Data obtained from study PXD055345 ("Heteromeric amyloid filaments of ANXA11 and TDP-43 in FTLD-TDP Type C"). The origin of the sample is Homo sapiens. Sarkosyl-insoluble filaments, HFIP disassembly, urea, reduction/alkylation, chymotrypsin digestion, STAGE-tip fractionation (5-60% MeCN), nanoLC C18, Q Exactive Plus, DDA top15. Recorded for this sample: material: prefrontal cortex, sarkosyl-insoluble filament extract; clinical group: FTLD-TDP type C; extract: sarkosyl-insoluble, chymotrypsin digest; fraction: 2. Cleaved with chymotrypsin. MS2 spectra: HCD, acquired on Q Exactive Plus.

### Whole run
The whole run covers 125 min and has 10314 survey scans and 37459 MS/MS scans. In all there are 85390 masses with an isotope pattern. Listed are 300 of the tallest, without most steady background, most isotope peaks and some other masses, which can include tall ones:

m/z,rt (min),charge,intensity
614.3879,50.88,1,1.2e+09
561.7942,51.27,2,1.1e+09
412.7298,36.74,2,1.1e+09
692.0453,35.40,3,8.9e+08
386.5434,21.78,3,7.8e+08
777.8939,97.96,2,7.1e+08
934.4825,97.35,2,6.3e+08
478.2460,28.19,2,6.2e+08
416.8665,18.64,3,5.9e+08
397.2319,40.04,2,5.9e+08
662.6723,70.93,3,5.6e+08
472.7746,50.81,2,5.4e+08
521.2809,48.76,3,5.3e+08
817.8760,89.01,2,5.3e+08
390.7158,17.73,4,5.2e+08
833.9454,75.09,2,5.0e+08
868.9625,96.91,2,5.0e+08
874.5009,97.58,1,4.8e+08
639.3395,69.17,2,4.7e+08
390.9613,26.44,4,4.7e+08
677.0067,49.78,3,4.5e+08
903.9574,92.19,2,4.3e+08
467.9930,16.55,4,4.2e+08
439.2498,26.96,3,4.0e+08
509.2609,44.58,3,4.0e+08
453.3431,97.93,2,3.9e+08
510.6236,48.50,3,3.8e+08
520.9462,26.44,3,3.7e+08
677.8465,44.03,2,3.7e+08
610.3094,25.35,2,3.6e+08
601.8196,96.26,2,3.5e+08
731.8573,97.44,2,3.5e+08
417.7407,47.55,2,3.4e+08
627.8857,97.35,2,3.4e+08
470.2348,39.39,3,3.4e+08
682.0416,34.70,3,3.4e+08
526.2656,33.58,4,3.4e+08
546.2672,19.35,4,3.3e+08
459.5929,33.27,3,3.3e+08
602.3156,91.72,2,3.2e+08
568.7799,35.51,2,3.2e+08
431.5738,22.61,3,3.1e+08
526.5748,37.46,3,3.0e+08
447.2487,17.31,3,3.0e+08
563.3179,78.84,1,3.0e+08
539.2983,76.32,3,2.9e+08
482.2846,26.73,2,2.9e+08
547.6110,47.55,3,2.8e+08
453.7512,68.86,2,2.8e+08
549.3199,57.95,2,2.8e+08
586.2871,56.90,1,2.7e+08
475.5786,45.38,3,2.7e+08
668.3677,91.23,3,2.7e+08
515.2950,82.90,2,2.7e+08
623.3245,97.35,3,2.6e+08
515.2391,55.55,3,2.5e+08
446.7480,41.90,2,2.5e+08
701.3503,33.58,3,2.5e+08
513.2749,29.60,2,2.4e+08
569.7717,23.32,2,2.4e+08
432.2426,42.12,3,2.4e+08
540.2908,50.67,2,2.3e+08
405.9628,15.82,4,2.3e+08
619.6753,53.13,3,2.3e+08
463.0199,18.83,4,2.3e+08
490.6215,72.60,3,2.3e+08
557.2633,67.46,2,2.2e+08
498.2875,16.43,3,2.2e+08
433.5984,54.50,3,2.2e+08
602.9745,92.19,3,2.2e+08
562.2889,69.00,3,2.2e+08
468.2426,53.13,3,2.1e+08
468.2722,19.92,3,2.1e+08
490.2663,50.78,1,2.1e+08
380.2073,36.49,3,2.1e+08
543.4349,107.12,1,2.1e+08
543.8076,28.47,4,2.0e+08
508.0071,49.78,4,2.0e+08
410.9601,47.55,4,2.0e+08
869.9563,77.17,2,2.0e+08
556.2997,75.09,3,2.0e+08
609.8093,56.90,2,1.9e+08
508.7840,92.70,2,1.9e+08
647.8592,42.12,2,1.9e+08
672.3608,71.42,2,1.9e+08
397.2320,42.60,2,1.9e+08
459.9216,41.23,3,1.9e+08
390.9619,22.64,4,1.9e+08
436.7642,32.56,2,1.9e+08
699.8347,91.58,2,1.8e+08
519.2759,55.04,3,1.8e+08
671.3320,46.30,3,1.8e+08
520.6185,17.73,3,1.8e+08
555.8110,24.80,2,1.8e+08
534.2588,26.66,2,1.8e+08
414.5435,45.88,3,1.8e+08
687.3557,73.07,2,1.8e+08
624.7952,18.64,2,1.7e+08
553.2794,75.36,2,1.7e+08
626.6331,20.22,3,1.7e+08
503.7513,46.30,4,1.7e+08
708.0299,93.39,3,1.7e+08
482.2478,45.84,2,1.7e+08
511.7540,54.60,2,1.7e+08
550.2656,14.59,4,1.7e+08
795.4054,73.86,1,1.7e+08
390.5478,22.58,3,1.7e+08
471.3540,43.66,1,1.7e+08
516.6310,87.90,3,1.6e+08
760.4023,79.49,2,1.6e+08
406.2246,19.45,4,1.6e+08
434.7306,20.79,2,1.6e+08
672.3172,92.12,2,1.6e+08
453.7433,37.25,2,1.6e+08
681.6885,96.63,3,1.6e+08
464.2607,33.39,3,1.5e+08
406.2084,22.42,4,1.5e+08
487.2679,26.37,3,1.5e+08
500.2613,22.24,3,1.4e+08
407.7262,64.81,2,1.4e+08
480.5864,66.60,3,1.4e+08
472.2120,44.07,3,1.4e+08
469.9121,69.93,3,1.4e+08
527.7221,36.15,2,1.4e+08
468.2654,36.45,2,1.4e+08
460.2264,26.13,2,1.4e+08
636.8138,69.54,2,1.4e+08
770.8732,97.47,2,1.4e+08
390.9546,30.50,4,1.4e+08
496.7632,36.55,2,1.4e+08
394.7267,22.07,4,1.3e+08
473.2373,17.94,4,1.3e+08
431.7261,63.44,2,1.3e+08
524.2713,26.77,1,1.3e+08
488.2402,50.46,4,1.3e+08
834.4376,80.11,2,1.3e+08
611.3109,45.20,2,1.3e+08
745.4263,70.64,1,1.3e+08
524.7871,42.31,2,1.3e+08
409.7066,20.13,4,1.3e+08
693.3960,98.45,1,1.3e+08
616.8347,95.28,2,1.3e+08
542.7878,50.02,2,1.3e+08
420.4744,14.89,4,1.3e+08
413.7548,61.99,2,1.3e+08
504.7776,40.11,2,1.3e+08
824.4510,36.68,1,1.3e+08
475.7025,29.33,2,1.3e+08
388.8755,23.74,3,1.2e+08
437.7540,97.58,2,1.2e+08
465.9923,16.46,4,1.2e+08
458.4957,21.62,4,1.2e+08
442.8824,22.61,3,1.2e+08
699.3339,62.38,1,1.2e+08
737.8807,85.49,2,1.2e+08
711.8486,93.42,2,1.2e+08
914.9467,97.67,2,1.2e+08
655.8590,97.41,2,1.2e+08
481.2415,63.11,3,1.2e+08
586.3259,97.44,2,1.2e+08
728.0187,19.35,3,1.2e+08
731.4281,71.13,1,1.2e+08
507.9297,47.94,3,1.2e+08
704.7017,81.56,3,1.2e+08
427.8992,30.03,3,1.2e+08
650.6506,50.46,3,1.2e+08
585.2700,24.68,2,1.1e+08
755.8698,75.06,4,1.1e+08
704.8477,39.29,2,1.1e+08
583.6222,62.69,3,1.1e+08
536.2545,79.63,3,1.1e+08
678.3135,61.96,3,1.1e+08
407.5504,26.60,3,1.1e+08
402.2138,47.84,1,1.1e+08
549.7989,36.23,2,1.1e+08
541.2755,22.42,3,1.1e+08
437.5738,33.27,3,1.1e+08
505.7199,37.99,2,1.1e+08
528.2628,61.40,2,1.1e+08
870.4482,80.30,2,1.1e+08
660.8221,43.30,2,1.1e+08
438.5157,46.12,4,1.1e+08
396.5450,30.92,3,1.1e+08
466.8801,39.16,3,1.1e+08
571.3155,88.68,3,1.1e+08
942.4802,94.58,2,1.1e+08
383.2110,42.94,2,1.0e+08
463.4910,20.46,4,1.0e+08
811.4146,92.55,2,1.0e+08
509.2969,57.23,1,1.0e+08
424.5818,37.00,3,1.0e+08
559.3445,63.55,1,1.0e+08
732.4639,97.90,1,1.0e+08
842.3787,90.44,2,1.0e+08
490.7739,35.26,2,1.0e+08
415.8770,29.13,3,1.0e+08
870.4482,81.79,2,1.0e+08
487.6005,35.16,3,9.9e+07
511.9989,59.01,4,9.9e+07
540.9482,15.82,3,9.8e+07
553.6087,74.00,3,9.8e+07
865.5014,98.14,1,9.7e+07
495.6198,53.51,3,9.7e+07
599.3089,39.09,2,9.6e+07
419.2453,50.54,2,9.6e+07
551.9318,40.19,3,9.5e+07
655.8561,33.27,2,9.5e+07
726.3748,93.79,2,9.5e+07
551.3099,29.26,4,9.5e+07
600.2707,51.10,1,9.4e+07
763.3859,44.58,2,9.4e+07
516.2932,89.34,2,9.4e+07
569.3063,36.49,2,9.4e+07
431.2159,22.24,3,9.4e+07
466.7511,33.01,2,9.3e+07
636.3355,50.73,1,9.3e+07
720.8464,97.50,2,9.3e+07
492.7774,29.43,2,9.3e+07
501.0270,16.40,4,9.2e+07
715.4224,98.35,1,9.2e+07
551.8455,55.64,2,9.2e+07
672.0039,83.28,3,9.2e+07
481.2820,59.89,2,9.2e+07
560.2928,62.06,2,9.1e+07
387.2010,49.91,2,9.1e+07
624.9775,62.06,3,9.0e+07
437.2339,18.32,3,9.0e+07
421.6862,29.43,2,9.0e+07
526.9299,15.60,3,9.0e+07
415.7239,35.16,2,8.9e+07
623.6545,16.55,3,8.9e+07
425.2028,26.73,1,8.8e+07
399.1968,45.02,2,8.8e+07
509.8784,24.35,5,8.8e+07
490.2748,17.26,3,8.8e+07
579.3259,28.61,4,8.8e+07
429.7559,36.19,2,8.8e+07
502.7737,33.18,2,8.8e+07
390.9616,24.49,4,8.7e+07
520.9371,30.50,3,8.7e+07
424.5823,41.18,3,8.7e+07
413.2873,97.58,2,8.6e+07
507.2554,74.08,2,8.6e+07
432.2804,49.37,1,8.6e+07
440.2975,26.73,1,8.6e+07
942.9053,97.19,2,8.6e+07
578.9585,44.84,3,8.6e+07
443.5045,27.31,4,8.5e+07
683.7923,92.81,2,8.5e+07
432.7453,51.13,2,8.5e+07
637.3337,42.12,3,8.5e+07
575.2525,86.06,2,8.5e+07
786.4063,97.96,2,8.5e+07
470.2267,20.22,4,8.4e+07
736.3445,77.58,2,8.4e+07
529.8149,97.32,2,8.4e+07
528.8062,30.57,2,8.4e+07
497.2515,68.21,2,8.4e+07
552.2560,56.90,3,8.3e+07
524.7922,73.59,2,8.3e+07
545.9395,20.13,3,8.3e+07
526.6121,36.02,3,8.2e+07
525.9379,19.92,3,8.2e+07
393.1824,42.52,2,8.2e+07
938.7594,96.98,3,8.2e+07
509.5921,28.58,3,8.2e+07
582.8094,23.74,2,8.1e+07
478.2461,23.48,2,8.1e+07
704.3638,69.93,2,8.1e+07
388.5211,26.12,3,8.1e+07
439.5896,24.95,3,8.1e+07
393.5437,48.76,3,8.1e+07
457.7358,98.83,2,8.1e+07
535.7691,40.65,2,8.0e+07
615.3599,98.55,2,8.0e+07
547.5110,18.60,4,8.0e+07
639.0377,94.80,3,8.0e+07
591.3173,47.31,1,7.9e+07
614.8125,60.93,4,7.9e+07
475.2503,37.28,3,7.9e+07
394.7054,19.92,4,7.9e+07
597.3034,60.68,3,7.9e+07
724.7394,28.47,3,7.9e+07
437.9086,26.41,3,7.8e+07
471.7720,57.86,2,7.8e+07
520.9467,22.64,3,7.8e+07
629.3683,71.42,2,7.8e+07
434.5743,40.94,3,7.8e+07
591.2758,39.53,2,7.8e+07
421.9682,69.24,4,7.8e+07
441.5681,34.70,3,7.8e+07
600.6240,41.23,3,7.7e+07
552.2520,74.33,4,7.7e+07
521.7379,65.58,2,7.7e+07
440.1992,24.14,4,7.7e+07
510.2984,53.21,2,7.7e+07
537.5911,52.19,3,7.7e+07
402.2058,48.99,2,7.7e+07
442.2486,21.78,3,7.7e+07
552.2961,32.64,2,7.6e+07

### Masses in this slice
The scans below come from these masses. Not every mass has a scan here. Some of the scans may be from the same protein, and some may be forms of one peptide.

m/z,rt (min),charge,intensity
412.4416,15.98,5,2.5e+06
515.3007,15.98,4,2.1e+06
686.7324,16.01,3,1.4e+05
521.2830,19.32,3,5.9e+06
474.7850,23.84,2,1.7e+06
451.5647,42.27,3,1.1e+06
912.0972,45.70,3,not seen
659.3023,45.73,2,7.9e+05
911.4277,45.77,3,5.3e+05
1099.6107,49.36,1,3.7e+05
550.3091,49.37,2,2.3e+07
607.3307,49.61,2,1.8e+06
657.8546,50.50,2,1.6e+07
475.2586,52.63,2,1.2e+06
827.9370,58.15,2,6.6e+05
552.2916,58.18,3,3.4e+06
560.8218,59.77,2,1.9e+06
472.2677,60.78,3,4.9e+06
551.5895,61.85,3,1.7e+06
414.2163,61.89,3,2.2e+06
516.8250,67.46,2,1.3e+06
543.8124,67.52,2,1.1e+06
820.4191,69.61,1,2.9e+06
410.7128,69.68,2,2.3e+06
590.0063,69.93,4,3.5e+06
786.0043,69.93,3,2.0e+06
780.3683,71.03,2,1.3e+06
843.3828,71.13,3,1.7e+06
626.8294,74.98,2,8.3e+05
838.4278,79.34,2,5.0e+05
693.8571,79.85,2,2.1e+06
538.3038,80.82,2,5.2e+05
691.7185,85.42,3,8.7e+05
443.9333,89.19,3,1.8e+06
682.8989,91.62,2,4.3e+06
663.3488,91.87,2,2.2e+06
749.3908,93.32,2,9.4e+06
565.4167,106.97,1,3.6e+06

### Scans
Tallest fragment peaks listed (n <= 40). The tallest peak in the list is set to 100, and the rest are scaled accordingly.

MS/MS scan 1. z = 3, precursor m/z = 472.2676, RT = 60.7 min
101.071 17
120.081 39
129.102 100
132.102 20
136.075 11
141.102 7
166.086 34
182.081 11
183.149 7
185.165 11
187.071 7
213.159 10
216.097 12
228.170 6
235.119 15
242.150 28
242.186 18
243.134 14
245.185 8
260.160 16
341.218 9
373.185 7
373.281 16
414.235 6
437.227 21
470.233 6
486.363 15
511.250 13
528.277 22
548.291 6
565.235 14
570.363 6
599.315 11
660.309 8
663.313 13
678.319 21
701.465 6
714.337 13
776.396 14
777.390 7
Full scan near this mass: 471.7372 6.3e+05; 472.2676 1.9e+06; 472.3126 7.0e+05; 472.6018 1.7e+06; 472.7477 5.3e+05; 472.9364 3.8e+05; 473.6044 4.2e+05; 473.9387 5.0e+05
ID: no confident match

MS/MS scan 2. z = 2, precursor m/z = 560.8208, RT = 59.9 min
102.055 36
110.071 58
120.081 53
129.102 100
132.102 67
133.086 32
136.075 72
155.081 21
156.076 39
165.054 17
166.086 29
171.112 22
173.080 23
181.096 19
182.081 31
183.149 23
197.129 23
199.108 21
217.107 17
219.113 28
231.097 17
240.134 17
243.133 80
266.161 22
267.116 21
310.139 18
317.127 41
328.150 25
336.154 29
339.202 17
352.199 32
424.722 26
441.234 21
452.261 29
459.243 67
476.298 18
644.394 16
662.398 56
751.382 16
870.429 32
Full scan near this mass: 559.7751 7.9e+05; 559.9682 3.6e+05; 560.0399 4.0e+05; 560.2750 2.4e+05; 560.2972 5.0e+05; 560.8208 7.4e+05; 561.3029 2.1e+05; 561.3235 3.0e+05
ID: KHSVPLPTEL
Match confidence: 0.90
Other contenders: none found
Protein: MICOS complex subunit MIC27 (APOOL, Q6UXV4)
Annotated peaks:
102.055	imm(E)
110.071	imm(H)
132.102	y1
243.133	y2-H2O
266.161	b2
310.139	int(PTE-H2O)
328.150	int(PTE)
441.234	y4-H2O
452.261	b4
459.243	y4
644.394	b6-H2O
662.398	b6

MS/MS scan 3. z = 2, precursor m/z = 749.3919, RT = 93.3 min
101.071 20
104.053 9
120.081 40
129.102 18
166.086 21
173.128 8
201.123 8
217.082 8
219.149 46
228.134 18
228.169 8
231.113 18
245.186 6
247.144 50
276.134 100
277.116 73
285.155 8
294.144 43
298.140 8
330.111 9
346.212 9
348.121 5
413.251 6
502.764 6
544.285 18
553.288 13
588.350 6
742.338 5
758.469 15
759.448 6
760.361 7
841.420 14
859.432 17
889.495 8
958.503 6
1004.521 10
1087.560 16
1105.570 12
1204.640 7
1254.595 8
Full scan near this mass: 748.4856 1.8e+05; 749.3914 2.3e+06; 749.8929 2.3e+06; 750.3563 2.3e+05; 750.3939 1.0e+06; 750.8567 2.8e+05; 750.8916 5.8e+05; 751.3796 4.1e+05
ID: VFVKNGIMDTVQF
Match confidence: 0.99
Other contenders: none found
Protein: MICOS complex subunit MIC27 (APOOL, Q6UXV4)
Annotated peaks:
101.071	imm(Q)
104.053	imm(M)
120.081	imm(F)
166.086	y1
173.128	int(TV-CO)
201.123	int(TV)
217.082	int(DT)
219.149	a2
228.134	int(VQ)
228.169	int(VK)
247.144	b2
276.134	y2-H2O
277.116	y2-NH3
285.155	int(NGI)
294.144	y2
330.111	int(MDT-H2O)
346.212	b3
348.121	int(MDT)
413.251	int(KNGI)
502.764	b9++
544.285	b10-H2O++
553.288	b10++
588.350	b5
889.495	b8
1004.521	b9
1087.560	b10-H2O
1105.570	b10
1204.640	b11

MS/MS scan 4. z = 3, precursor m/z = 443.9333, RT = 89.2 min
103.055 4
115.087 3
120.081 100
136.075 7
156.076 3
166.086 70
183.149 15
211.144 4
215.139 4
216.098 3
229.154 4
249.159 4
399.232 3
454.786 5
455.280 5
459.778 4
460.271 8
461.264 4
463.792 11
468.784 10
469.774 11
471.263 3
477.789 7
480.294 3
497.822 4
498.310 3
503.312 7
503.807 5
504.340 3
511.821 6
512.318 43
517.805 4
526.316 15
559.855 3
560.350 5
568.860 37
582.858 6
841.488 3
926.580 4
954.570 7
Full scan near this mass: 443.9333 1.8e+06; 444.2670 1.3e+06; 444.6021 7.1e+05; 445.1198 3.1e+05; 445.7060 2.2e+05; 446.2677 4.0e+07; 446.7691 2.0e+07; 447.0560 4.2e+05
ID: EIRVKTNLPIF
Match confidence: 0.99
Other contenders: none found
Protein: Sorting nexin-3 (SNX3, O60493)
Annotated peaks:
120.081	imm(F)
166.086	y1
183.149	int(LP-CO)
211.144	int(LP)
215.139	a2
216.098	int(TN)
399.232	b3
468.784	b8-H2O++
477.789	b8++
480.294	b4-H2O
517.805	b9-NH3++
526.316	b9++
582.858	b10++
841.488	b7
926.580	a8
954.570	b8

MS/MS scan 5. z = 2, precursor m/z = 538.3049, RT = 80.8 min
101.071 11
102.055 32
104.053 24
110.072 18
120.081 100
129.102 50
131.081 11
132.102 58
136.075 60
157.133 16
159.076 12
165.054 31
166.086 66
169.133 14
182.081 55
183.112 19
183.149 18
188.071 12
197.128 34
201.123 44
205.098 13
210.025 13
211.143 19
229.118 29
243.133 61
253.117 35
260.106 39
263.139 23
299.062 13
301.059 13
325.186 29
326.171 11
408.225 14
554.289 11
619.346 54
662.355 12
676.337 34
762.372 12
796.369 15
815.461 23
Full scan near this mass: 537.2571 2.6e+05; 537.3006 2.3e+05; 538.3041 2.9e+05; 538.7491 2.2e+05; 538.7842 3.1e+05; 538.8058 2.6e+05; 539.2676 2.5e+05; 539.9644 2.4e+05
ID: KVEVYPVEL
Match confidence: 0.80
Other contenders: something unlisted 0.20
Protein: Ubiquitin carboxyl-terminal hydrolase 11 (USP11, P51784), if the peptide is right
Annotated peaks:
102.055	imm(E)
132.102	y1
136.075	imm(Y)
211.143	b2-NH3
243.133	y2-H2O
326.171	int(PVE)
619.346	b5
815.461	b7

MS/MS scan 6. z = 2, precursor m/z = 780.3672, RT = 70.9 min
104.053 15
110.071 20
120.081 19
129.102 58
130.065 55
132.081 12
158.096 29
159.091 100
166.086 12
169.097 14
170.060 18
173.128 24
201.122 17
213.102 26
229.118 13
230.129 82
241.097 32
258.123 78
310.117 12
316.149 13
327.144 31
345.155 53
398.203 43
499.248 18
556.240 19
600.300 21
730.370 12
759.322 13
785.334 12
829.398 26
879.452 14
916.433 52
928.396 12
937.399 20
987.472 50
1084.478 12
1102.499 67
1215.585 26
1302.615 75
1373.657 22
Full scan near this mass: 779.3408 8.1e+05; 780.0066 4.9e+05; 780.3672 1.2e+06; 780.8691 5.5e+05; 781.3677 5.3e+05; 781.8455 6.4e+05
ID: WASLDASTQTTHEL
Match confidence: 0.99
Other contenders: none found
Protein: Poly(rC)-binding protein 1 (PCBP1, Q15365)
Annotated peaks:
110.071	imm(H)
159.091	imm(W)
173.128	int(SL-CO)
201.122	int(SL)
229.118	int(LD)
230.129	a2
258.123	b2
316.149	int(SLD)
327.144	b3-H2O
345.155	b3
398.203	y3
499.248	y4
600.300	y5
829.398	y7
916.433	y8
987.472	y9
1102.499	y10
1215.585	y11
1302.615	y12
1373.657	y13

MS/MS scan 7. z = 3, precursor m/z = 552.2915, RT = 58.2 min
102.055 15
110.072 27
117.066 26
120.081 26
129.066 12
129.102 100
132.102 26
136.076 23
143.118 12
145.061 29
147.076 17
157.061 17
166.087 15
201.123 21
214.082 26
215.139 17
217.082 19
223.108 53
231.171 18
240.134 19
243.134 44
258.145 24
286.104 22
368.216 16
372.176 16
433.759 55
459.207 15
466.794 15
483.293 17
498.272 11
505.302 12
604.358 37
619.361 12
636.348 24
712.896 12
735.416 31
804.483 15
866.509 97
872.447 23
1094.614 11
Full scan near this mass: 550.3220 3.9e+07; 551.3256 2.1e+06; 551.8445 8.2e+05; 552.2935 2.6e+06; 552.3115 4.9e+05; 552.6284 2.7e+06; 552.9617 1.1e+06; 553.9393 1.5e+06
ID: GSSSEIEVPAKTTHVL
Match confidence: 0.90
Other contenders: none found
Protein: MICOS complex subunit MIC27 (APOOL, Q6UXV4)
Annotated peaks:
102.055	imm(E)
110.072	imm(H)
117.066	a2
132.102	y1
145.061	b2
214.082	b3-H2O
231.171	y2
372.176	int(EIE)
433.759	y8++
459.207	int(SEIE)
483.293	y9++
604.358	y11++
636.348	int(PAKTTH)
866.509	y8
1094.614	y10

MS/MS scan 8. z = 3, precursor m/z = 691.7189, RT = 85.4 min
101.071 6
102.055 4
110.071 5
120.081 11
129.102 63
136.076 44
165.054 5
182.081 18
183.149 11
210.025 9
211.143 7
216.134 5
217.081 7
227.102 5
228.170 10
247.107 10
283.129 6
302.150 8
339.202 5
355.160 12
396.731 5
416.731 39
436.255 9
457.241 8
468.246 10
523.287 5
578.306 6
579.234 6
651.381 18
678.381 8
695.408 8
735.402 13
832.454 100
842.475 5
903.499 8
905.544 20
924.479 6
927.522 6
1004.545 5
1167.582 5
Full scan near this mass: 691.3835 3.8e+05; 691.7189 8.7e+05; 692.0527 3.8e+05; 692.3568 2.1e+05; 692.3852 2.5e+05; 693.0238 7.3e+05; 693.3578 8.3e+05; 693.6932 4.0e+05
ID: VKPEQLPIYTAPPLQSKY selected as M+1
Match confidence: 0.98
Other contenders: none found
Protein: MICOS complex subunit MIC27 (APOOL, Q6UXV4)
Annotated peaks:
101.071	imm(Q)
102.055	imm(E)
136.076	imm(Y)
182.081	y1
211.143	b2-NH3
216.134	int(SK)
227.102	int(PE)
228.170	b2
339.202	b6-H2O++
355.160	int(PEQ)
396.731	b7++
416.731	y7++
436.255	b4-H2O
468.246	int(PEQL)
523.287	int(PPLQS)
651.381	int(PPLQSK)
678.381	b6-NH3
695.408	b6
735.402	y6
832.454	y7
903.499	y8
905.544	b8
1004.545	y9

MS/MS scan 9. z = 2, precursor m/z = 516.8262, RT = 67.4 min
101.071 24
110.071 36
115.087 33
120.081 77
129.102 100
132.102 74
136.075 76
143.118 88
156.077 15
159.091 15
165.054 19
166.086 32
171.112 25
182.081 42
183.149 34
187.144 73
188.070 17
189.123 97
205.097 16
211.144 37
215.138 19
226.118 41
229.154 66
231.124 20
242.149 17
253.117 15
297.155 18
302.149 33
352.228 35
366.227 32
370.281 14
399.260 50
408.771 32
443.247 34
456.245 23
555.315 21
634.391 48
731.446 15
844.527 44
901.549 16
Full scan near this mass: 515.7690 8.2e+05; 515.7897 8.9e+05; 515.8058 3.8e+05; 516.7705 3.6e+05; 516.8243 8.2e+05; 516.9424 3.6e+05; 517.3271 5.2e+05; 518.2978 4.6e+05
ID: KKITYPLGL
Match confidence: 0.99
Other contenders: none found
Protein: MICOS complex subunit MIC27 (APOOL, Q6UXV4)
Annotated peaks:
132.102	y1
136.075	imm(Y)
171.112	y2-H2O
189.123	y2
366.227	b6++
370.281	b3
399.260	y4
634.391	b5
731.446	b6
844.527	b7
901.549	b8

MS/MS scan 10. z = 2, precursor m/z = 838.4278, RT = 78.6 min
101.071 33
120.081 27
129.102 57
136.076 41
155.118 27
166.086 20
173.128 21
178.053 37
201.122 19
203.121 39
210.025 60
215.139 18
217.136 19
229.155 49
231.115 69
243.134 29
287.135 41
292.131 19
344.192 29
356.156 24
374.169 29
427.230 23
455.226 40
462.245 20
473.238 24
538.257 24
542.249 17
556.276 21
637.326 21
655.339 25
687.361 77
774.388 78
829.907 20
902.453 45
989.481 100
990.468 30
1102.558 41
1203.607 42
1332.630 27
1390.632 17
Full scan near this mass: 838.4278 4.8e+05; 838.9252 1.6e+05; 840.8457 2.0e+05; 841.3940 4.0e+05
ID: VMLETLSQSPQGRVM
Match confidence: 0.99
Other contenders: none found
Protein: Poly(rC)-binding protein 1 (PCBP1, Q15365)
Annotated peaks:
101.071	imm(Q)
173.128	int(LS-CO)
201.122	int(LS)
203.121	a2
215.139	int(TL)
231.115	b2
243.134	int(LE)
344.192	b3
374.169	int(MLE)
455.226	b4-H2O
462.245	y4
473.238	b4
556.276	b5-H2O
687.361	b6
774.388	y7
829.907	p-NH3++
902.453	b8
989.481	b9
1102.558	y10
1203.607	y11
1332.630	y12

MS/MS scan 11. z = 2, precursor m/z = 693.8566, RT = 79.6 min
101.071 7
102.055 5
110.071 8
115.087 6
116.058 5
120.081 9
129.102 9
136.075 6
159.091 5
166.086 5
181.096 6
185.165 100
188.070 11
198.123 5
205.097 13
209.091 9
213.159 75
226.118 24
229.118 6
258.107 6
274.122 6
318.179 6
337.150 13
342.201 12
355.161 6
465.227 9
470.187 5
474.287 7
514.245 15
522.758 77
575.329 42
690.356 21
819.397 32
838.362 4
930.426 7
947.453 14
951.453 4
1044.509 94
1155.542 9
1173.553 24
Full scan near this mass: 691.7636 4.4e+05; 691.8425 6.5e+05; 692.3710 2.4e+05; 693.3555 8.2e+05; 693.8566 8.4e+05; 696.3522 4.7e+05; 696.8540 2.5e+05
ID: LVEPQEDTRLW selected as M+1
Match confidence: 0.99
Other contenders: none found
Protein: Ubiquitin carboxyl-terminal hydrolase 11 (USP11, P51784)
Annotated peaks:
101.071	imm(Q)
102.055	imm(E)
159.091	imm(W)
185.165	a2
198.123	int(PQ-CO)
205.097	y1
213.159	b2
226.118	int(PQ)
229.118	int(VE)
258.107	int(QE)
318.179	y2
337.150	int(EPQ-H2O)
342.201	b3
355.161	int(EPQ)
465.227	y7-H2O++
470.187	int(PQED)
514.245	y8-NH3++
522.758	y8++
575.329	y4
690.356	y5
819.397	y6
930.426	y7-NH3
947.453	y7
1044.509	y8
1155.542	y9-H2O
1173.553	y9

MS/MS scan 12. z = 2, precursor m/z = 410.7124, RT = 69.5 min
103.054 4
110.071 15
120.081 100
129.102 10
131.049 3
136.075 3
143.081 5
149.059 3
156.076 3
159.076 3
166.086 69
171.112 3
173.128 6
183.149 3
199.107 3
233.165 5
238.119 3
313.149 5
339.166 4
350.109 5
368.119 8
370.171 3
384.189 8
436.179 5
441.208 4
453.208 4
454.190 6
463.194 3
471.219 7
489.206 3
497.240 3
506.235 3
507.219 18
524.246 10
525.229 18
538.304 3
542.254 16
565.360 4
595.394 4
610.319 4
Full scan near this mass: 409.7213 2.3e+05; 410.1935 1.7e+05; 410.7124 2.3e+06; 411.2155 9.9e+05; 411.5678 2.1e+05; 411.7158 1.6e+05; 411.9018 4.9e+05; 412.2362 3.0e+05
ID: TGPTNAIF
Match confidence: 0.99
Other contenders: none found
Protein: Poly(rC)-binding protein 1 (PCBP1, Q15365)
Annotated peaks:
120.081	imm(F)
159.076	b2
166.086	y1
171.112	int(PT-CO)
199.107	int(PT)
238.119	b3-H2O
313.149	int(PTN)
339.166	b4-H2O
370.171	int(GPTN)
384.189	int(PTNA)
453.208	b5-H2O
454.190	b5-NH3
471.219	b5
524.246	b6-H2O
525.229	b6-NH3
542.254	b6

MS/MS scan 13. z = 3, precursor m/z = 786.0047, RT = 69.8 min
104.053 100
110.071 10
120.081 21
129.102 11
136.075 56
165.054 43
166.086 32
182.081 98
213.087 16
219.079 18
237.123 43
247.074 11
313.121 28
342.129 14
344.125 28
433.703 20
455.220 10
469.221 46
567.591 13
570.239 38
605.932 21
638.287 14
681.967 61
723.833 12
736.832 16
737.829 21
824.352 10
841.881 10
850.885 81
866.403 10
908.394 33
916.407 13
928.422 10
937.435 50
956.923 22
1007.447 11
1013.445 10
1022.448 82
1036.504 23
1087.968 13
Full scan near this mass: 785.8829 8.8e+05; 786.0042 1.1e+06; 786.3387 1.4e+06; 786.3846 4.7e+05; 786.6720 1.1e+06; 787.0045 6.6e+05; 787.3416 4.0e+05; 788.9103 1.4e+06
ID: MPDPKLMDHGQSHPEDIDMY
Match confidence: 0.90
Other contenders: none found
Protein: MICOS complex subunit MIC27 (APOOL, Q6UXV4)
Annotated peaks:
104.053	imm(M)
110.071	imm(H)
136.075	imm(Y)
182.081	y1
213.087	int(PD)
219.079	int(MD-CO)
247.074	int(MD)
313.121	y2
342.129	int(PED)
344.125	b3
570.239	int(PEDID)
737.829	b13++
841.881	b15-H2O++
850.885	b15++
908.394	b16++
928.422	b8
1013.445	b18-H2O++
1022.448	b18++
1087.968	b19++

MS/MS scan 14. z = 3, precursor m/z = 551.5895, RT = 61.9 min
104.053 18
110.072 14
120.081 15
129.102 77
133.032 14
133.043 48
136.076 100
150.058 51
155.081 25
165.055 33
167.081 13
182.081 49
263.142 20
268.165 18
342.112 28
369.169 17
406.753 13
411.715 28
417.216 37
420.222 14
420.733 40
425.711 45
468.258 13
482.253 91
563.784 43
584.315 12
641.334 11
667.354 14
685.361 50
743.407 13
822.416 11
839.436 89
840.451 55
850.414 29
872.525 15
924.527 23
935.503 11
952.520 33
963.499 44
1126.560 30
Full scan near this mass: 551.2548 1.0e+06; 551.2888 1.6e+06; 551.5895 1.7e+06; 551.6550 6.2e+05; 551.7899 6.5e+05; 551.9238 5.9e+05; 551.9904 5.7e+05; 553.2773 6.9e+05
ID: HQREDAILYPSC[Carbamidomethyl]Y selected as M+1
Match confidence: 0.99
Other contenders: none found
Protein: 2-amino-3-ketobutyrate coenzyme A ligase, mitochondrial (GCAT, O75600)
Annotated peaks:
110.072	imm(H)
133.043	imm(C(cam))
136.076	imm(Y)
182.081	y1
342.112	y2
369.169	b6++
425.711	b7++
482.253	b8++
563.784	b9++
822.416	a7
850.414	b7
935.503	a8
963.499	b8
1126.560	b9

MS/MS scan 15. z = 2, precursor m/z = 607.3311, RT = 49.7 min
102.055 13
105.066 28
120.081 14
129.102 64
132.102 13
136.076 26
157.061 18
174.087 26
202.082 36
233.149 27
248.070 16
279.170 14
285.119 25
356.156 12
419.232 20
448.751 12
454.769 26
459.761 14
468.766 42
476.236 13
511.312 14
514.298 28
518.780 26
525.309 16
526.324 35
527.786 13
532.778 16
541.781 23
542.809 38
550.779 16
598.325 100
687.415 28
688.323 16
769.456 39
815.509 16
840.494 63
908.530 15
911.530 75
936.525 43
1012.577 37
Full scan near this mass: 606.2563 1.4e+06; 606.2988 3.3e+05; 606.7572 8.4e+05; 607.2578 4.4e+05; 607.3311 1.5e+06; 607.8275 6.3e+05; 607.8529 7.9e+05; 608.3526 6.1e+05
ID: NSTAASRPPVTL
Match confidence: 0.99
Other contenders: none found
Protein: Poly(rC)-binding protein 1 (PCBP1, Q15365) (or a close relative)
Annotated peaks:
132.102	y1
174.087	a2
202.082	b2
233.149	y2
285.119	b3-H2O
356.156	b4-H2O
526.324	y5
532.778	b11-H2O++
541.781	b11++
598.325	p-H2O++
769.456	y7
840.494	y8
911.530	y9
1012.577	y10

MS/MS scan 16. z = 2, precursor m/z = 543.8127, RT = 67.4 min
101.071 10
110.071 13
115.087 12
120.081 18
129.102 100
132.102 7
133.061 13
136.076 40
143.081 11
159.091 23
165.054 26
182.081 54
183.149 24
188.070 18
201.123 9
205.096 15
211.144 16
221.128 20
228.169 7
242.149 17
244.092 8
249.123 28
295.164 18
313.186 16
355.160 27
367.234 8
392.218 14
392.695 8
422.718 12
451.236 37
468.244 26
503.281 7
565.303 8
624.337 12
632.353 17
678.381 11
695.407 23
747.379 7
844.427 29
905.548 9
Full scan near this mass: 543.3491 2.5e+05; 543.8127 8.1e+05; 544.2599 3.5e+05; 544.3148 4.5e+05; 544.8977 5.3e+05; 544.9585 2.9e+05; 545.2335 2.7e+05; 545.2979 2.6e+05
ID: VKPEQLPIY
Match confidence: 0.98
Other contenders: none found
Protein: MICOS complex subunit MIC27 (APOOL, Q6UXV4)
Annotated peaks:
101.071	imm(Q)
136.076	imm(Y)
182.081	y1
211.144	b2-NH3
228.169	b2
295.164	y2
355.160	int(PEQ)
392.218	y3
468.244	int(PEQL)
565.303	b5-NH3
678.381	b6-NH3
695.407	b6
905.548	b8

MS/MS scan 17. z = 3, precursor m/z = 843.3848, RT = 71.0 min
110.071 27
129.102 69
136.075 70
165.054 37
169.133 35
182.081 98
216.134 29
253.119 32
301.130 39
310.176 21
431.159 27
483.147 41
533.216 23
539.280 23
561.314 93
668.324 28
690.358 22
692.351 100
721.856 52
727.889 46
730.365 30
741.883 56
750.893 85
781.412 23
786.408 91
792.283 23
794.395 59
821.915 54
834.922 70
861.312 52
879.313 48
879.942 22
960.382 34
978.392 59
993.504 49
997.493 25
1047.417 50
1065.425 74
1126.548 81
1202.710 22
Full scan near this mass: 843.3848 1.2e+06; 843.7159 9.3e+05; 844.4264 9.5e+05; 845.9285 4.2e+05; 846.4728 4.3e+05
ID: HYFDDNSVSPVNENQIESKAAY selected as M+1
Match confidence: 0.90
Other contenders: none found
Protein: Ubiquitin carboxyl-terminal hydrolase 11 (USP11, P51784)
Annotated peaks:
110.071	imm(H)
136.075	imm(Y)
182.081	y1
253.119	y2
301.130	b2
431.159	b7-H2O++
533.216	b9++
539.280	y5
668.324	y6
781.412	y7
792.283	b6
861.312	b7-H2O
879.313	b7
960.382	b8-H2O
978.392	b8
1047.417	b9-H2O
1065.425	b9

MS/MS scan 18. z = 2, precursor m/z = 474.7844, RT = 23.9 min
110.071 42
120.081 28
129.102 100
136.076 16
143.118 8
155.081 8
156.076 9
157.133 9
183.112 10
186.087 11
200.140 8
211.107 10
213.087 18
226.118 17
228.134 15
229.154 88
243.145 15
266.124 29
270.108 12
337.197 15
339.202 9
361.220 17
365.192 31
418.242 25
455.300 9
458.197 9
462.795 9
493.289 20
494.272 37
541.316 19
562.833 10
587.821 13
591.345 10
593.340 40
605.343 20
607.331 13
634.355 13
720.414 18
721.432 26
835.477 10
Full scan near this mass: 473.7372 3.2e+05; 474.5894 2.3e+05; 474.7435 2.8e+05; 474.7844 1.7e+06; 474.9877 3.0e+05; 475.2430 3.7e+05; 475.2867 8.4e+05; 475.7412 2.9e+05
ID: INKVAGHPL
Match confidence: 0.99
Other contenders: none found
Protein: Sorting nexin-3 (SNX3, O60493)
Annotated peaks:
110.071	imm(H)
200.140	a2
211.107	b2-NH3
228.134	b2
229.154	y2
243.145	int(NK)
266.124	int(AGH)
339.202	b3-NH3
361.220	y7++
365.192	int(VAGH)
418.242	y8++
455.300	b4
494.272	y5
593.340	y6
720.414	b7
721.432	y7
835.477	y8

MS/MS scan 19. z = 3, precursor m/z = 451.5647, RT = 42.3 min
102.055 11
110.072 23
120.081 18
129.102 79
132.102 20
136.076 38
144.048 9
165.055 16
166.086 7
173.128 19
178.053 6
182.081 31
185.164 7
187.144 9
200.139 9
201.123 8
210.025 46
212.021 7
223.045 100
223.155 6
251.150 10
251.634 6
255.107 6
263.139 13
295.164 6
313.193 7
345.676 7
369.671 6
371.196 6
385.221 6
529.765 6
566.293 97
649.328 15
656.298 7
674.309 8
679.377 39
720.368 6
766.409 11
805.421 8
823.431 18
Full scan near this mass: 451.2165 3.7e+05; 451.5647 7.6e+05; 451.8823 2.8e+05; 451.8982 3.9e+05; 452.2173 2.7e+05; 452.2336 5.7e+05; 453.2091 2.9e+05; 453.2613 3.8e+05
ID: AKNSEGSLDRLY
Match confidence: 0.99
Other contenders: none found
Protein: Ubiquitin carboxyl-terminal hydrolase 11 (USP11, P51784)
Annotated peaks:
102.055	imm(E)
136.076	imm(Y)
182.081	y1
200.139	b2
295.164	y2
385.221	int(LDR)
529.765	b10++
566.293	y4
656.298	b7-H2O
674.309	b7
679.377	y5
766.409	y6
805.421	y7-H2O
823.431	y7

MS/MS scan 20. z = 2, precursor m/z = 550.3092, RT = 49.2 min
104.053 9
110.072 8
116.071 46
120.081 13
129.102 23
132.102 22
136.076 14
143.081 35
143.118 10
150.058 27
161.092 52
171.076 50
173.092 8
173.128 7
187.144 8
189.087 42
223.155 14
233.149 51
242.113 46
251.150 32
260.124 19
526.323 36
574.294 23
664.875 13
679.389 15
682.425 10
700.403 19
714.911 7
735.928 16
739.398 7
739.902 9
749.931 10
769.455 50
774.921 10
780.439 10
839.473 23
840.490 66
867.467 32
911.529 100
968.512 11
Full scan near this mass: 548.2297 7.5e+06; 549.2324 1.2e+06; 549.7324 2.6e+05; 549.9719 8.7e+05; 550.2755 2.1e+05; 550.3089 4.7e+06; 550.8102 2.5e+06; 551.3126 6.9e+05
Compared with scan 15, the neutral mass is about 114.04 Da lighter. The peaks in common include that scan's y1, y2, y5, y7, y8 and y9.
ID: STAASRPPVTL
Match confidence: 0.99
Other contenders: none found
Protein: Poly(rC)-binding protein 1 (PCBP1, Q15365) (or a close relative)
Annotated peaks:
132.102	y1
143.081	int(AA)
161.092	a2
171.076	b2-H2O
173.092	int(TA)
189.087	b2
233.149	y2
242.113	b3-H2O
260.124	b3
526.323	y5
574.294	b6
682.425	y6
769.455	y7
839.473	a9
840.490	y8
867.467	b9
911.529	y9
968.512	b10

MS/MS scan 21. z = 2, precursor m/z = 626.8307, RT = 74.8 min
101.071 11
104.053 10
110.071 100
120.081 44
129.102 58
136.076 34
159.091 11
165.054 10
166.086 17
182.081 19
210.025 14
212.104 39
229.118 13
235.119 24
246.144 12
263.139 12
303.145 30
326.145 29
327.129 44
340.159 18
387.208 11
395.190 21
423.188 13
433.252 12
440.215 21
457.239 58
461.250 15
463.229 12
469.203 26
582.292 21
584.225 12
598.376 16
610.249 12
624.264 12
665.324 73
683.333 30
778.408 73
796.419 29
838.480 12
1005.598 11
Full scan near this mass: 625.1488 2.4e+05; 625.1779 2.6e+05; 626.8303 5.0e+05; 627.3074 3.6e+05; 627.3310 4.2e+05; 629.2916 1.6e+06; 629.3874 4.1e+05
ID: TTHELTIPNNL
Match confidence: 0.99
Other contenders: none found
Protein: Poly(rC)-binding protein 1 (PCBP1, Q15365)
Annotated peaks:
110.071	imm(H)
212.104	int(PN)
229.118	y2-NH3
246.144	y2
326.145	int(PNN)
340.159	b3
440.215	y4-NH3
457.239	y4
469.203	b4
582.292	b5
665.324	b6-H2O
683.333	b6
778.408	b7-H2O
796.419	b7

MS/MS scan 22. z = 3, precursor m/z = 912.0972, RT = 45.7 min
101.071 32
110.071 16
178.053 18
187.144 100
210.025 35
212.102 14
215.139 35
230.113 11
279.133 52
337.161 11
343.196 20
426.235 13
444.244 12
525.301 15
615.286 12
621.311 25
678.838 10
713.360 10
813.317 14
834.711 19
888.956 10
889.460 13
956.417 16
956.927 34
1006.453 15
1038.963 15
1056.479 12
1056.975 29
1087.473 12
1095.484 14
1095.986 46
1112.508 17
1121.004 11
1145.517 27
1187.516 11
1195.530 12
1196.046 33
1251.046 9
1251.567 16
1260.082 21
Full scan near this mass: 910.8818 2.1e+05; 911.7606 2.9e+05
ID: TLQTVNSN[Deamidated]GTSDRTTSPEEVHAQPY selected as M+1
Match confidence: 0.60
Other contenders: TLQTVNSNGTSDRTTSPEEVHAQPY selected as M+2 0.30; something unlisted 0.10
Either deamidation, or the instrument picked a heavier isotope.
Protein: Ubiquitin carboxyl-terminal hydrolase 11 (USP11, P51784)
Annotated peaks (top candidate):
101.071	imm(Q)
110.071	imm(H)
187.144	a2
212.102	int(QT-H2O)
215.139	b2
230.113	int(QT)
279.133	y2
337.161	int(HAQ)
343.196	b3
426.235	b4-H2O
444.244	b4
525.301	b5-H2O
615.286	y5
1038.963	y19++
1087.473	b11-NH3
1095.986	y20++
1145.517	y21++
1187.516	y22-NH3++
1196.046	y22++
1251.046	y23-H2O++
1251.567	y23-NH3++
1260.082	y23++

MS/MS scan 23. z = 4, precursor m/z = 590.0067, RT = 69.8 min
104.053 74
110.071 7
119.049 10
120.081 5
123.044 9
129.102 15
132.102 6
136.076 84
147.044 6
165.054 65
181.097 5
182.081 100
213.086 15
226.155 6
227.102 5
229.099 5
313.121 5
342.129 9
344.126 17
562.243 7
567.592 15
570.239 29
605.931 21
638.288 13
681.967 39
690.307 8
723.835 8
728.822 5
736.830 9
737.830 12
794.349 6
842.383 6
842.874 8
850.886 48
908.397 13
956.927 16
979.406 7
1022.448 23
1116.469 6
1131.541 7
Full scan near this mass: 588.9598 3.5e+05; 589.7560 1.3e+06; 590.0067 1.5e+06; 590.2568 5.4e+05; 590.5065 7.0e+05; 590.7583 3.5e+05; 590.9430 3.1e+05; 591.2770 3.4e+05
ID: MPDPKLMDHGQSHPEDIDMY selected as M+1
Match confidence: 0.90
Other contenders: none found
Protein: MICOS complex subunit MIC27 (APOOL, Q6UXV4)
Annotated peaks:
104.053	imm(M)
110.071	imm(H)
136.076	imm(Y)
182.081	y1
213.086	int(PD)
226.155	int(PK)
227.102	int(PE)
229.099	b2
313.121	y2
342.129	int(PED)
344.126	b3
567.592	b15+++
570.239	int(PEDID)
605.931	b16+++
681.967	b18+++
728.822	b13-H2O++
737.830	b13++
850.886	b15++
908.397	b16++
1022.448	b18++

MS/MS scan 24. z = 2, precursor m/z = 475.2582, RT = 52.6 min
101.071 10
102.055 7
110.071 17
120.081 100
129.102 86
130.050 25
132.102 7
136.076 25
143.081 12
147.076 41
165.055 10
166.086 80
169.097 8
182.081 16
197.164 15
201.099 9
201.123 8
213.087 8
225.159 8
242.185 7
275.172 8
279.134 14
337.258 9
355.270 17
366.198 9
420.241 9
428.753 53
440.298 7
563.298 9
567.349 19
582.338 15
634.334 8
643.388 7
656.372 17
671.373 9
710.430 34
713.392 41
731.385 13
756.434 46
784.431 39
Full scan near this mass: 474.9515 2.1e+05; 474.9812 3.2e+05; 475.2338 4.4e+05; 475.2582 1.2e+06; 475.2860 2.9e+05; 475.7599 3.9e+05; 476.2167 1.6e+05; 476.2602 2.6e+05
ID: RLVATDGAF
Match confidence: 0.80
Other contenders: something unlisted 0.20
Protein: 2-amino-3-ketobutyrate coenzyme A ligase, mitochondrial (GCAT, O75600), if the peptide is right
Annotated peaks:
120.081	imm(F)
166.086	y1
440.298	b4
656.372	b6
713.392	b7
756.434	a8
784.431	b8

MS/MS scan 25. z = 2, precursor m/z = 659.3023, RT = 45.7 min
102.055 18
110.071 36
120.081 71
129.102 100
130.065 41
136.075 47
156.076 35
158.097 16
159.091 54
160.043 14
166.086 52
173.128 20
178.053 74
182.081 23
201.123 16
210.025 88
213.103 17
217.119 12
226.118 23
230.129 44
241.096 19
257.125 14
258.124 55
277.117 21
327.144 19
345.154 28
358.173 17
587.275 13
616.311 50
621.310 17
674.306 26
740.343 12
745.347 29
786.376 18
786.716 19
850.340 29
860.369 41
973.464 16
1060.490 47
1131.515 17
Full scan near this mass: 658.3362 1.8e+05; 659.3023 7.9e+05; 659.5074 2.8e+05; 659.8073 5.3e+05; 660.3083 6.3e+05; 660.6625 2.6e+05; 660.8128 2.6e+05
Against scan 6, the neutral mass is about 242.13 Da lighter. Shared peaks include that scan's b2 and b3. Shifted by that mass: that scan's y3 to 156.076 (y1 here), y4 to 257.125 (y2 here), y5 to 358.173 (y3 here), y7 to 587.275 (y5 here), y8 to 674.306 (y6 here).
ID: WASLDASTQTTH
Match confidence: 0.90
Other contenders: none found
Protein: Poly(rC)-binding protein 1 (PCBP1, Q15365)
Annotated peaks:
110.071	imm(H)
156.076	y1
159.091	imm(W)
230.129	a2
257.125	y2
258.124	b2
327.144	b3-H2O
345.154	b3
358.173	y3
587.275	y5
674.306	y6
745.347	y7
860.369	y8
973.464	y9
1060.490	y10
1131.515	y11

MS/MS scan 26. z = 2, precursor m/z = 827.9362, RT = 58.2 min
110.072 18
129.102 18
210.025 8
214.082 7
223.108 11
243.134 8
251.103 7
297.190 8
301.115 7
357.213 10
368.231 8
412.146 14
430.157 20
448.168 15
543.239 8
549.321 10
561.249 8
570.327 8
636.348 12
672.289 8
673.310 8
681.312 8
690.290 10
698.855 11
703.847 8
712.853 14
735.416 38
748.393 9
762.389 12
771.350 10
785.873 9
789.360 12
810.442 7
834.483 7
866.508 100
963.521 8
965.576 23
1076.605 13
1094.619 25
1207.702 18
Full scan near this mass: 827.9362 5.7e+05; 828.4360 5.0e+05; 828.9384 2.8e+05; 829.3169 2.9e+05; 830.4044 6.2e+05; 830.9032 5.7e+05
ID: GSSSEIEVPAKTTHVL
Match confidence: 0.99
Other contenders: none found
Protein: MICOS complex subunit MIC27 (APOOL, Q6UXV4)
Annotated peaks:
110.072	imm(H)
214.082	b3-H2O
243.134	int(EI)
297.190	int(PAK)
301.115	b4-H2O
368.231	y3
430.157	b5-H2O
448.168	b5
543.239	b6-H2O
561.249	b6
570.327	y5
636.348	int(PAKTTH)
672.289	b7-H2O
690.290	b7
703.847	b14-H2O++
712.853	b14++
762.389	b15++
771.350	b8-H2O
789.360	b8
866.508	y8
965.576	y9
1076.605	y10-H2O
1094.619	y10
1207.702	y11

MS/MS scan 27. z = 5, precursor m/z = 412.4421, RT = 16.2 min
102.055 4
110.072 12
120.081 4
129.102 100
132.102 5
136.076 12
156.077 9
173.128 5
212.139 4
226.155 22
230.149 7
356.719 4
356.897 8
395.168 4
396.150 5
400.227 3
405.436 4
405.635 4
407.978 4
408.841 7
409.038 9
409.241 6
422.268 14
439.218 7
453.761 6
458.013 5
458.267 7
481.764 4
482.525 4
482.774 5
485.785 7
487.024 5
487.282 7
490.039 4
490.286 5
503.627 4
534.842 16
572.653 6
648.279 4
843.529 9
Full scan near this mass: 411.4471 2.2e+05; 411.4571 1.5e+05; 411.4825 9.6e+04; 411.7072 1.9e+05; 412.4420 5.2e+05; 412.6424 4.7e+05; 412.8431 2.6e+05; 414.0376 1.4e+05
ID: TKSSKEESLPKPKEKTKL
Match confidence: 0.90
Other contenders: none found
Protein: MICOS complex subunit MIC27 (APOOL, Q6UXV4)
Annotated peaks:
102.055	imm(E)
132.102	y1
212.139	b2-H2O
230.149	b2
356.897	y9+++
408.841	p-H2O^5
409.038	p-NH3^5
409.241	p-NH3^5 isotope
422.268	y7++
439.218	b8++
534.842	y9++
843.529	y7

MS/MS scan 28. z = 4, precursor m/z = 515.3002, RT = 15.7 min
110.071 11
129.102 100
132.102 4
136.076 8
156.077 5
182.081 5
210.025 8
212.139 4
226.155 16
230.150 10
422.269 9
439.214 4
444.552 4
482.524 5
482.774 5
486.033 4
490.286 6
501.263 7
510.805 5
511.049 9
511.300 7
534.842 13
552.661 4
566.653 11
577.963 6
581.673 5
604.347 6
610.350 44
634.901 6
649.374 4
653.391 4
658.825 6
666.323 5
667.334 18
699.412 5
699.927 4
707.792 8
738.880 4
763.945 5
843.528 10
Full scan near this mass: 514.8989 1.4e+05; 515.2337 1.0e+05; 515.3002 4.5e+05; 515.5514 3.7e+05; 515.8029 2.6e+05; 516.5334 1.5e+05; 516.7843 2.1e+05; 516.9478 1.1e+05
Same neutral mass as scan 27, in a different charge state and at about the same time. Recurring here: scan 27's b2, b8++, y1, y7, y7++ and y9++.
ID: TKSSKEESLPKPKEKTKL
Match confidence: 0.98
Other contenders: none found
Protein: MICOS complex subunit MIC27 (APOOL, Q6UXV4)
Annotated peaks:
132.102	y1
212.139	b2-H2O
230.150	b2
422.269	y7++
439.214	b8++
511.049	p-NH3++++
511.300	p-NH3++++ isotope
534.842	y9++
566.653	b15+++
610.350	y16+++
634.901	y11++
763.945	y13++
843.528	y7

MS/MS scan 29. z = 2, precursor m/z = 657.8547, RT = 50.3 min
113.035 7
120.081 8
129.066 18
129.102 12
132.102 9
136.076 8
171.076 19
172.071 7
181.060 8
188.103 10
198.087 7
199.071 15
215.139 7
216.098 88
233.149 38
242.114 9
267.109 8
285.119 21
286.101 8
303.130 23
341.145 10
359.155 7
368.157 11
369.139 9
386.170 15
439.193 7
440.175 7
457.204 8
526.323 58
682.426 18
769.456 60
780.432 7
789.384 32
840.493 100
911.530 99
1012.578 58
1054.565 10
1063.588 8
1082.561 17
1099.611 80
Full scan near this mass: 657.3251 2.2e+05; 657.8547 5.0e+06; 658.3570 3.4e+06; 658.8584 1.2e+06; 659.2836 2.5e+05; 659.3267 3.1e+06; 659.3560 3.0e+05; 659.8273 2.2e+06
Relative to scan 15, the neutral mass is about 101.05 Da heavier. The peaks in common include scan 15's y1, y2, y5, y7, y8, y9 and y10. Moved by the same mass: scan 15's b2 to 303.130 (b3 here).
ID: TNSTAASRPPVTL
Match confidence: 0.99
Other contenders: none found
Protein: Poly(rC)-binding protein 1 (PCBP1, Q15365) (or a close relative)
Annotated peaks:
132.102	y1
188.103	a2
198.087	b2-H2O
199.071	b2-NH3
215.139	y2-H2O
216.098	b2
233.149	y2
285.119	b3-H2O
286.101	b3-NH3
303.130	b3
386.170	b4-H2O
457.204	b5-H2O
526.323	y5
682.426	y6
769.456	y7
789.384	b8
840.493	y8
911.530	y9
1012.578	y10
1054.565	a11
1082.561	b11
1099.611	y11

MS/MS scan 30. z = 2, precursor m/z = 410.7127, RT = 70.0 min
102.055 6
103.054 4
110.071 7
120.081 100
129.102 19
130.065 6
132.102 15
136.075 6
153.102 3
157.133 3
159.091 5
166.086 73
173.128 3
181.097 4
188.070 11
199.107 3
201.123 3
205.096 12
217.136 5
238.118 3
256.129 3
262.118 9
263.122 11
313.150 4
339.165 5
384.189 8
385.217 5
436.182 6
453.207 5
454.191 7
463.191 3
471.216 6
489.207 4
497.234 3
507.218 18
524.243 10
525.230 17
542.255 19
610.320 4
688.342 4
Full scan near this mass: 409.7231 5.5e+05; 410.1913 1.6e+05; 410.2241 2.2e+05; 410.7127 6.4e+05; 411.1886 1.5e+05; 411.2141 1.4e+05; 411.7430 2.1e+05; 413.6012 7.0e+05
The same precursor as scan 12. The peaks in common include scan 12's b5, b6 and y1.
ID: TGPTNAIF
Match confidence: 0.95
Other contenders: none found
Protein: Poly(rC)-binding protein 1 (PCBP1, Q15365)
Annotated peaks:
120.081	imm(F)
166.086	y1
181.097	int(PT-H2O)
199.107	int(PT)
238.118	b3-H2O
256.129	b3
313.150	int(PTN)
339.165	b4-H2O
384.189	int(PTNA)
453.207	b5-H2O
454.191	b5-NH3
471.216	b5
524.243	b6-H2O
525.230	b6-NH3
542.255	b6

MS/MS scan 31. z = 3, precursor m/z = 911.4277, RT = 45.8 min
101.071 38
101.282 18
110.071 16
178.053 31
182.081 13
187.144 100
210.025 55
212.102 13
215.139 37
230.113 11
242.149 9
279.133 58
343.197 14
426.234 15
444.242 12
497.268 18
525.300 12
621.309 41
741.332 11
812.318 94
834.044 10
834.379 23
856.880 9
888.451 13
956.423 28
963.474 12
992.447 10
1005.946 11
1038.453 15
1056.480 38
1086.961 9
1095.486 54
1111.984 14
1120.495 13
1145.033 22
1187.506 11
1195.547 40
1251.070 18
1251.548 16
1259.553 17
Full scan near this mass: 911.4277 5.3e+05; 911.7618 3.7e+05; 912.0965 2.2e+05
ID: TLQTVNSNGTSDRTTSPEEVHAQPY
Match confidence: 0.90
Other contenders: none found
Protein: Ubiquitin carboxyl-terminal hydrolase 11 (USP11, P51784)
Annotated peaks:
101.071	imm(Q)
110.071	imm(H)
182.081	y1
187.144	a2
212.102	int(QT-H2O)
215.139	b2
230.113	int(QT)
242.149	int(LQ)
279.133	y2
343.197	b3
426.234	b4-H2O
444.242	b4
525.300	b5-H2O
1038.453	y19++
1086.961	y20-NH3++
1095.486	y20++
1145.033	y21++
1195.547	y22++
1251.070	y23-NH3++
1259.553	y23++

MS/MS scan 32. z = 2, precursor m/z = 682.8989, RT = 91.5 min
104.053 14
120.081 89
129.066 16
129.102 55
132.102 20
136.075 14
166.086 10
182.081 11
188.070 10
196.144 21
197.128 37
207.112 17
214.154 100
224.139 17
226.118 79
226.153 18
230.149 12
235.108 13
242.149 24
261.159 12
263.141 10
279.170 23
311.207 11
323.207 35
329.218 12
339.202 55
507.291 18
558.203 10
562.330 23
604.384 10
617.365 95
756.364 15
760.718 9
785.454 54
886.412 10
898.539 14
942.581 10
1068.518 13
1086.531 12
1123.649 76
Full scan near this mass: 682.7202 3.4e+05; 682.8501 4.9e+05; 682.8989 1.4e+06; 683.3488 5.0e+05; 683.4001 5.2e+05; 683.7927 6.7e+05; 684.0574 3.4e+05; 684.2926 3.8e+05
ID: QIPQLPAPPKIY
Match confidence: 0.99
Other contenders: none found
Protein: MICOS complex subunit MIC13 (MICOS13, Q5XKP0)
Annotated peaks:
136.075	imm(Y)
182.081	y1
214.154	a2
224.139	b2-H2O
226.118	int(PQ)
226.153	int(PK)
242.149	b2
311.207	a3
323.207	int(PPK)
339.202	b3
507.291	int(PQLPA)
562.330	y10++
604.384	int(PAPPKI)
617.365	y5
785.454	y7
898.539	y8
1123.649	y10

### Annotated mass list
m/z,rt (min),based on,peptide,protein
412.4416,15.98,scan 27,TKSSKEESLPKPKEKTKL,APOOL
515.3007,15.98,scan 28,TKSSKEESLPKPKEKTKL,APOOL
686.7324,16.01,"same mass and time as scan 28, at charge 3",TKSSKEESLPKPKEKTKL,APOOL
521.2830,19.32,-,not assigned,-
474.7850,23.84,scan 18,INKVAGHPL,SNX3
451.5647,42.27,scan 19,AKNSEGSLDRLY,USP11
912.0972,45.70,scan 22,TLQTVNSN[Deamidated]GTSDRTTSPEEVHAQPY selected as M+1 (uncertain),USP11
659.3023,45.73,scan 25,WASLDASTQTTH,PCBP1
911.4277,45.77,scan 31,TLQTVNSNGTSDRTTSPEEVHAQPY,USP11
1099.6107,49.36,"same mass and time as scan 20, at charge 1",STAASRPPVTL,PCBP1 (or a close relative)
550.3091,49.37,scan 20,STAASRPPVTL,PCBP1 (or a close relative)
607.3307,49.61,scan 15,NSTAASRPPVTL,PCBP1 (or a close relative)
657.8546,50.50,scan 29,TNSTAASRPPVTL,PCBP1 (or a close relative)
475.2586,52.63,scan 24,RLVATDGAF (uncertain),"GCAT, if the peptide is right"
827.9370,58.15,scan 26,GSSSEIEVPAKTTHVL,APOOL
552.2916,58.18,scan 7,GSSSEIEVPAKTTHVL,APOOL
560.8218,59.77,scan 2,KHSVPLPTEL,APOOL
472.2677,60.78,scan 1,not assigned,-
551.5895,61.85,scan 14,HQREDAILYPSC[Carbamidomethyl]Y selected as M+1,GCAT
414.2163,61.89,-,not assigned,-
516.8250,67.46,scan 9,KKITYPLGL,APOOL
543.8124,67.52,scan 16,VKPEQLPIY,APOOL
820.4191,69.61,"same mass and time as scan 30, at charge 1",TGPTNAIF,PCBP1
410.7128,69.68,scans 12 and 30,TGPTNAIF,PCBP1
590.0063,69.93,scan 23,MPDPKLMDHGQSHPEDIDMY selected as M+1,APOOL
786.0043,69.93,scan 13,MPDPKLMDHGQSHPEDIDMY,APOOL
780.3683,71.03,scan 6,WASLDASTQTTHEL,PCBP1
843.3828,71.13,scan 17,HYFDDNSVSPVNENQIESKAAY selected as M+1,USP11
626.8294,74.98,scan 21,TTHELTIPNNL,PCBP1
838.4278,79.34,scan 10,VMLETLSQSPQGRVM,PCBP1
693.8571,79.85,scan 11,LVEPQEDTRLW selected as M+1,USP11
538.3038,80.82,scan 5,KVEVYPVEL (uncertain),"USP11, if the peptide is right"
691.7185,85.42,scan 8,VKPEQLPIYTAPPLQSKY selected as M+1,APOOL
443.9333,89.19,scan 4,EIRVKTNLPIF,SNX3
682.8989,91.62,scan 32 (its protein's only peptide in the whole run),QIPQLPAPPKIY,MICOS13 (rests on one peptide)
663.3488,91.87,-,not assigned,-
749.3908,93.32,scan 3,VFVKNGIMDTVQF,APOOL
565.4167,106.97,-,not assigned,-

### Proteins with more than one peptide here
- Scans 2, 3, 7, 8, 9, 13, 16, 23, 26, 27 and 28: 8 peptides of MICOS complex subunit MIC27 (APOOL, Q6UXV4). These scans cover residues 36-53, 84-96, 136-144, 184-227 and 245-264 of its 268 residues.
- Scans 4 and 18: 2 peptides of Sorting nexin-3 (SNX3, O60493). These scans cover residues 50-60 and 126-134 of its 162 residues.
- Scans 6, 10, 12, 15, 20, 21, 25, 29 and 30: 8 peptides of Poly(rC)-binding protein 1 (PCBP1, Q15365). These scans cover residues 62-69, 88-100, 165-179 and 271-290 of its 356 residues. 3 of the peptides could also come from a close relative.
- Scans 11, 17, 19, 22 and 31: 4 peptides of Ubiquitin carboxyl-terminal hydrolase 11 (USP11, P51784). These scans cover residues 233-255, 718-742 and 902-923 of its 963 residues. Scan 5 may belong here too.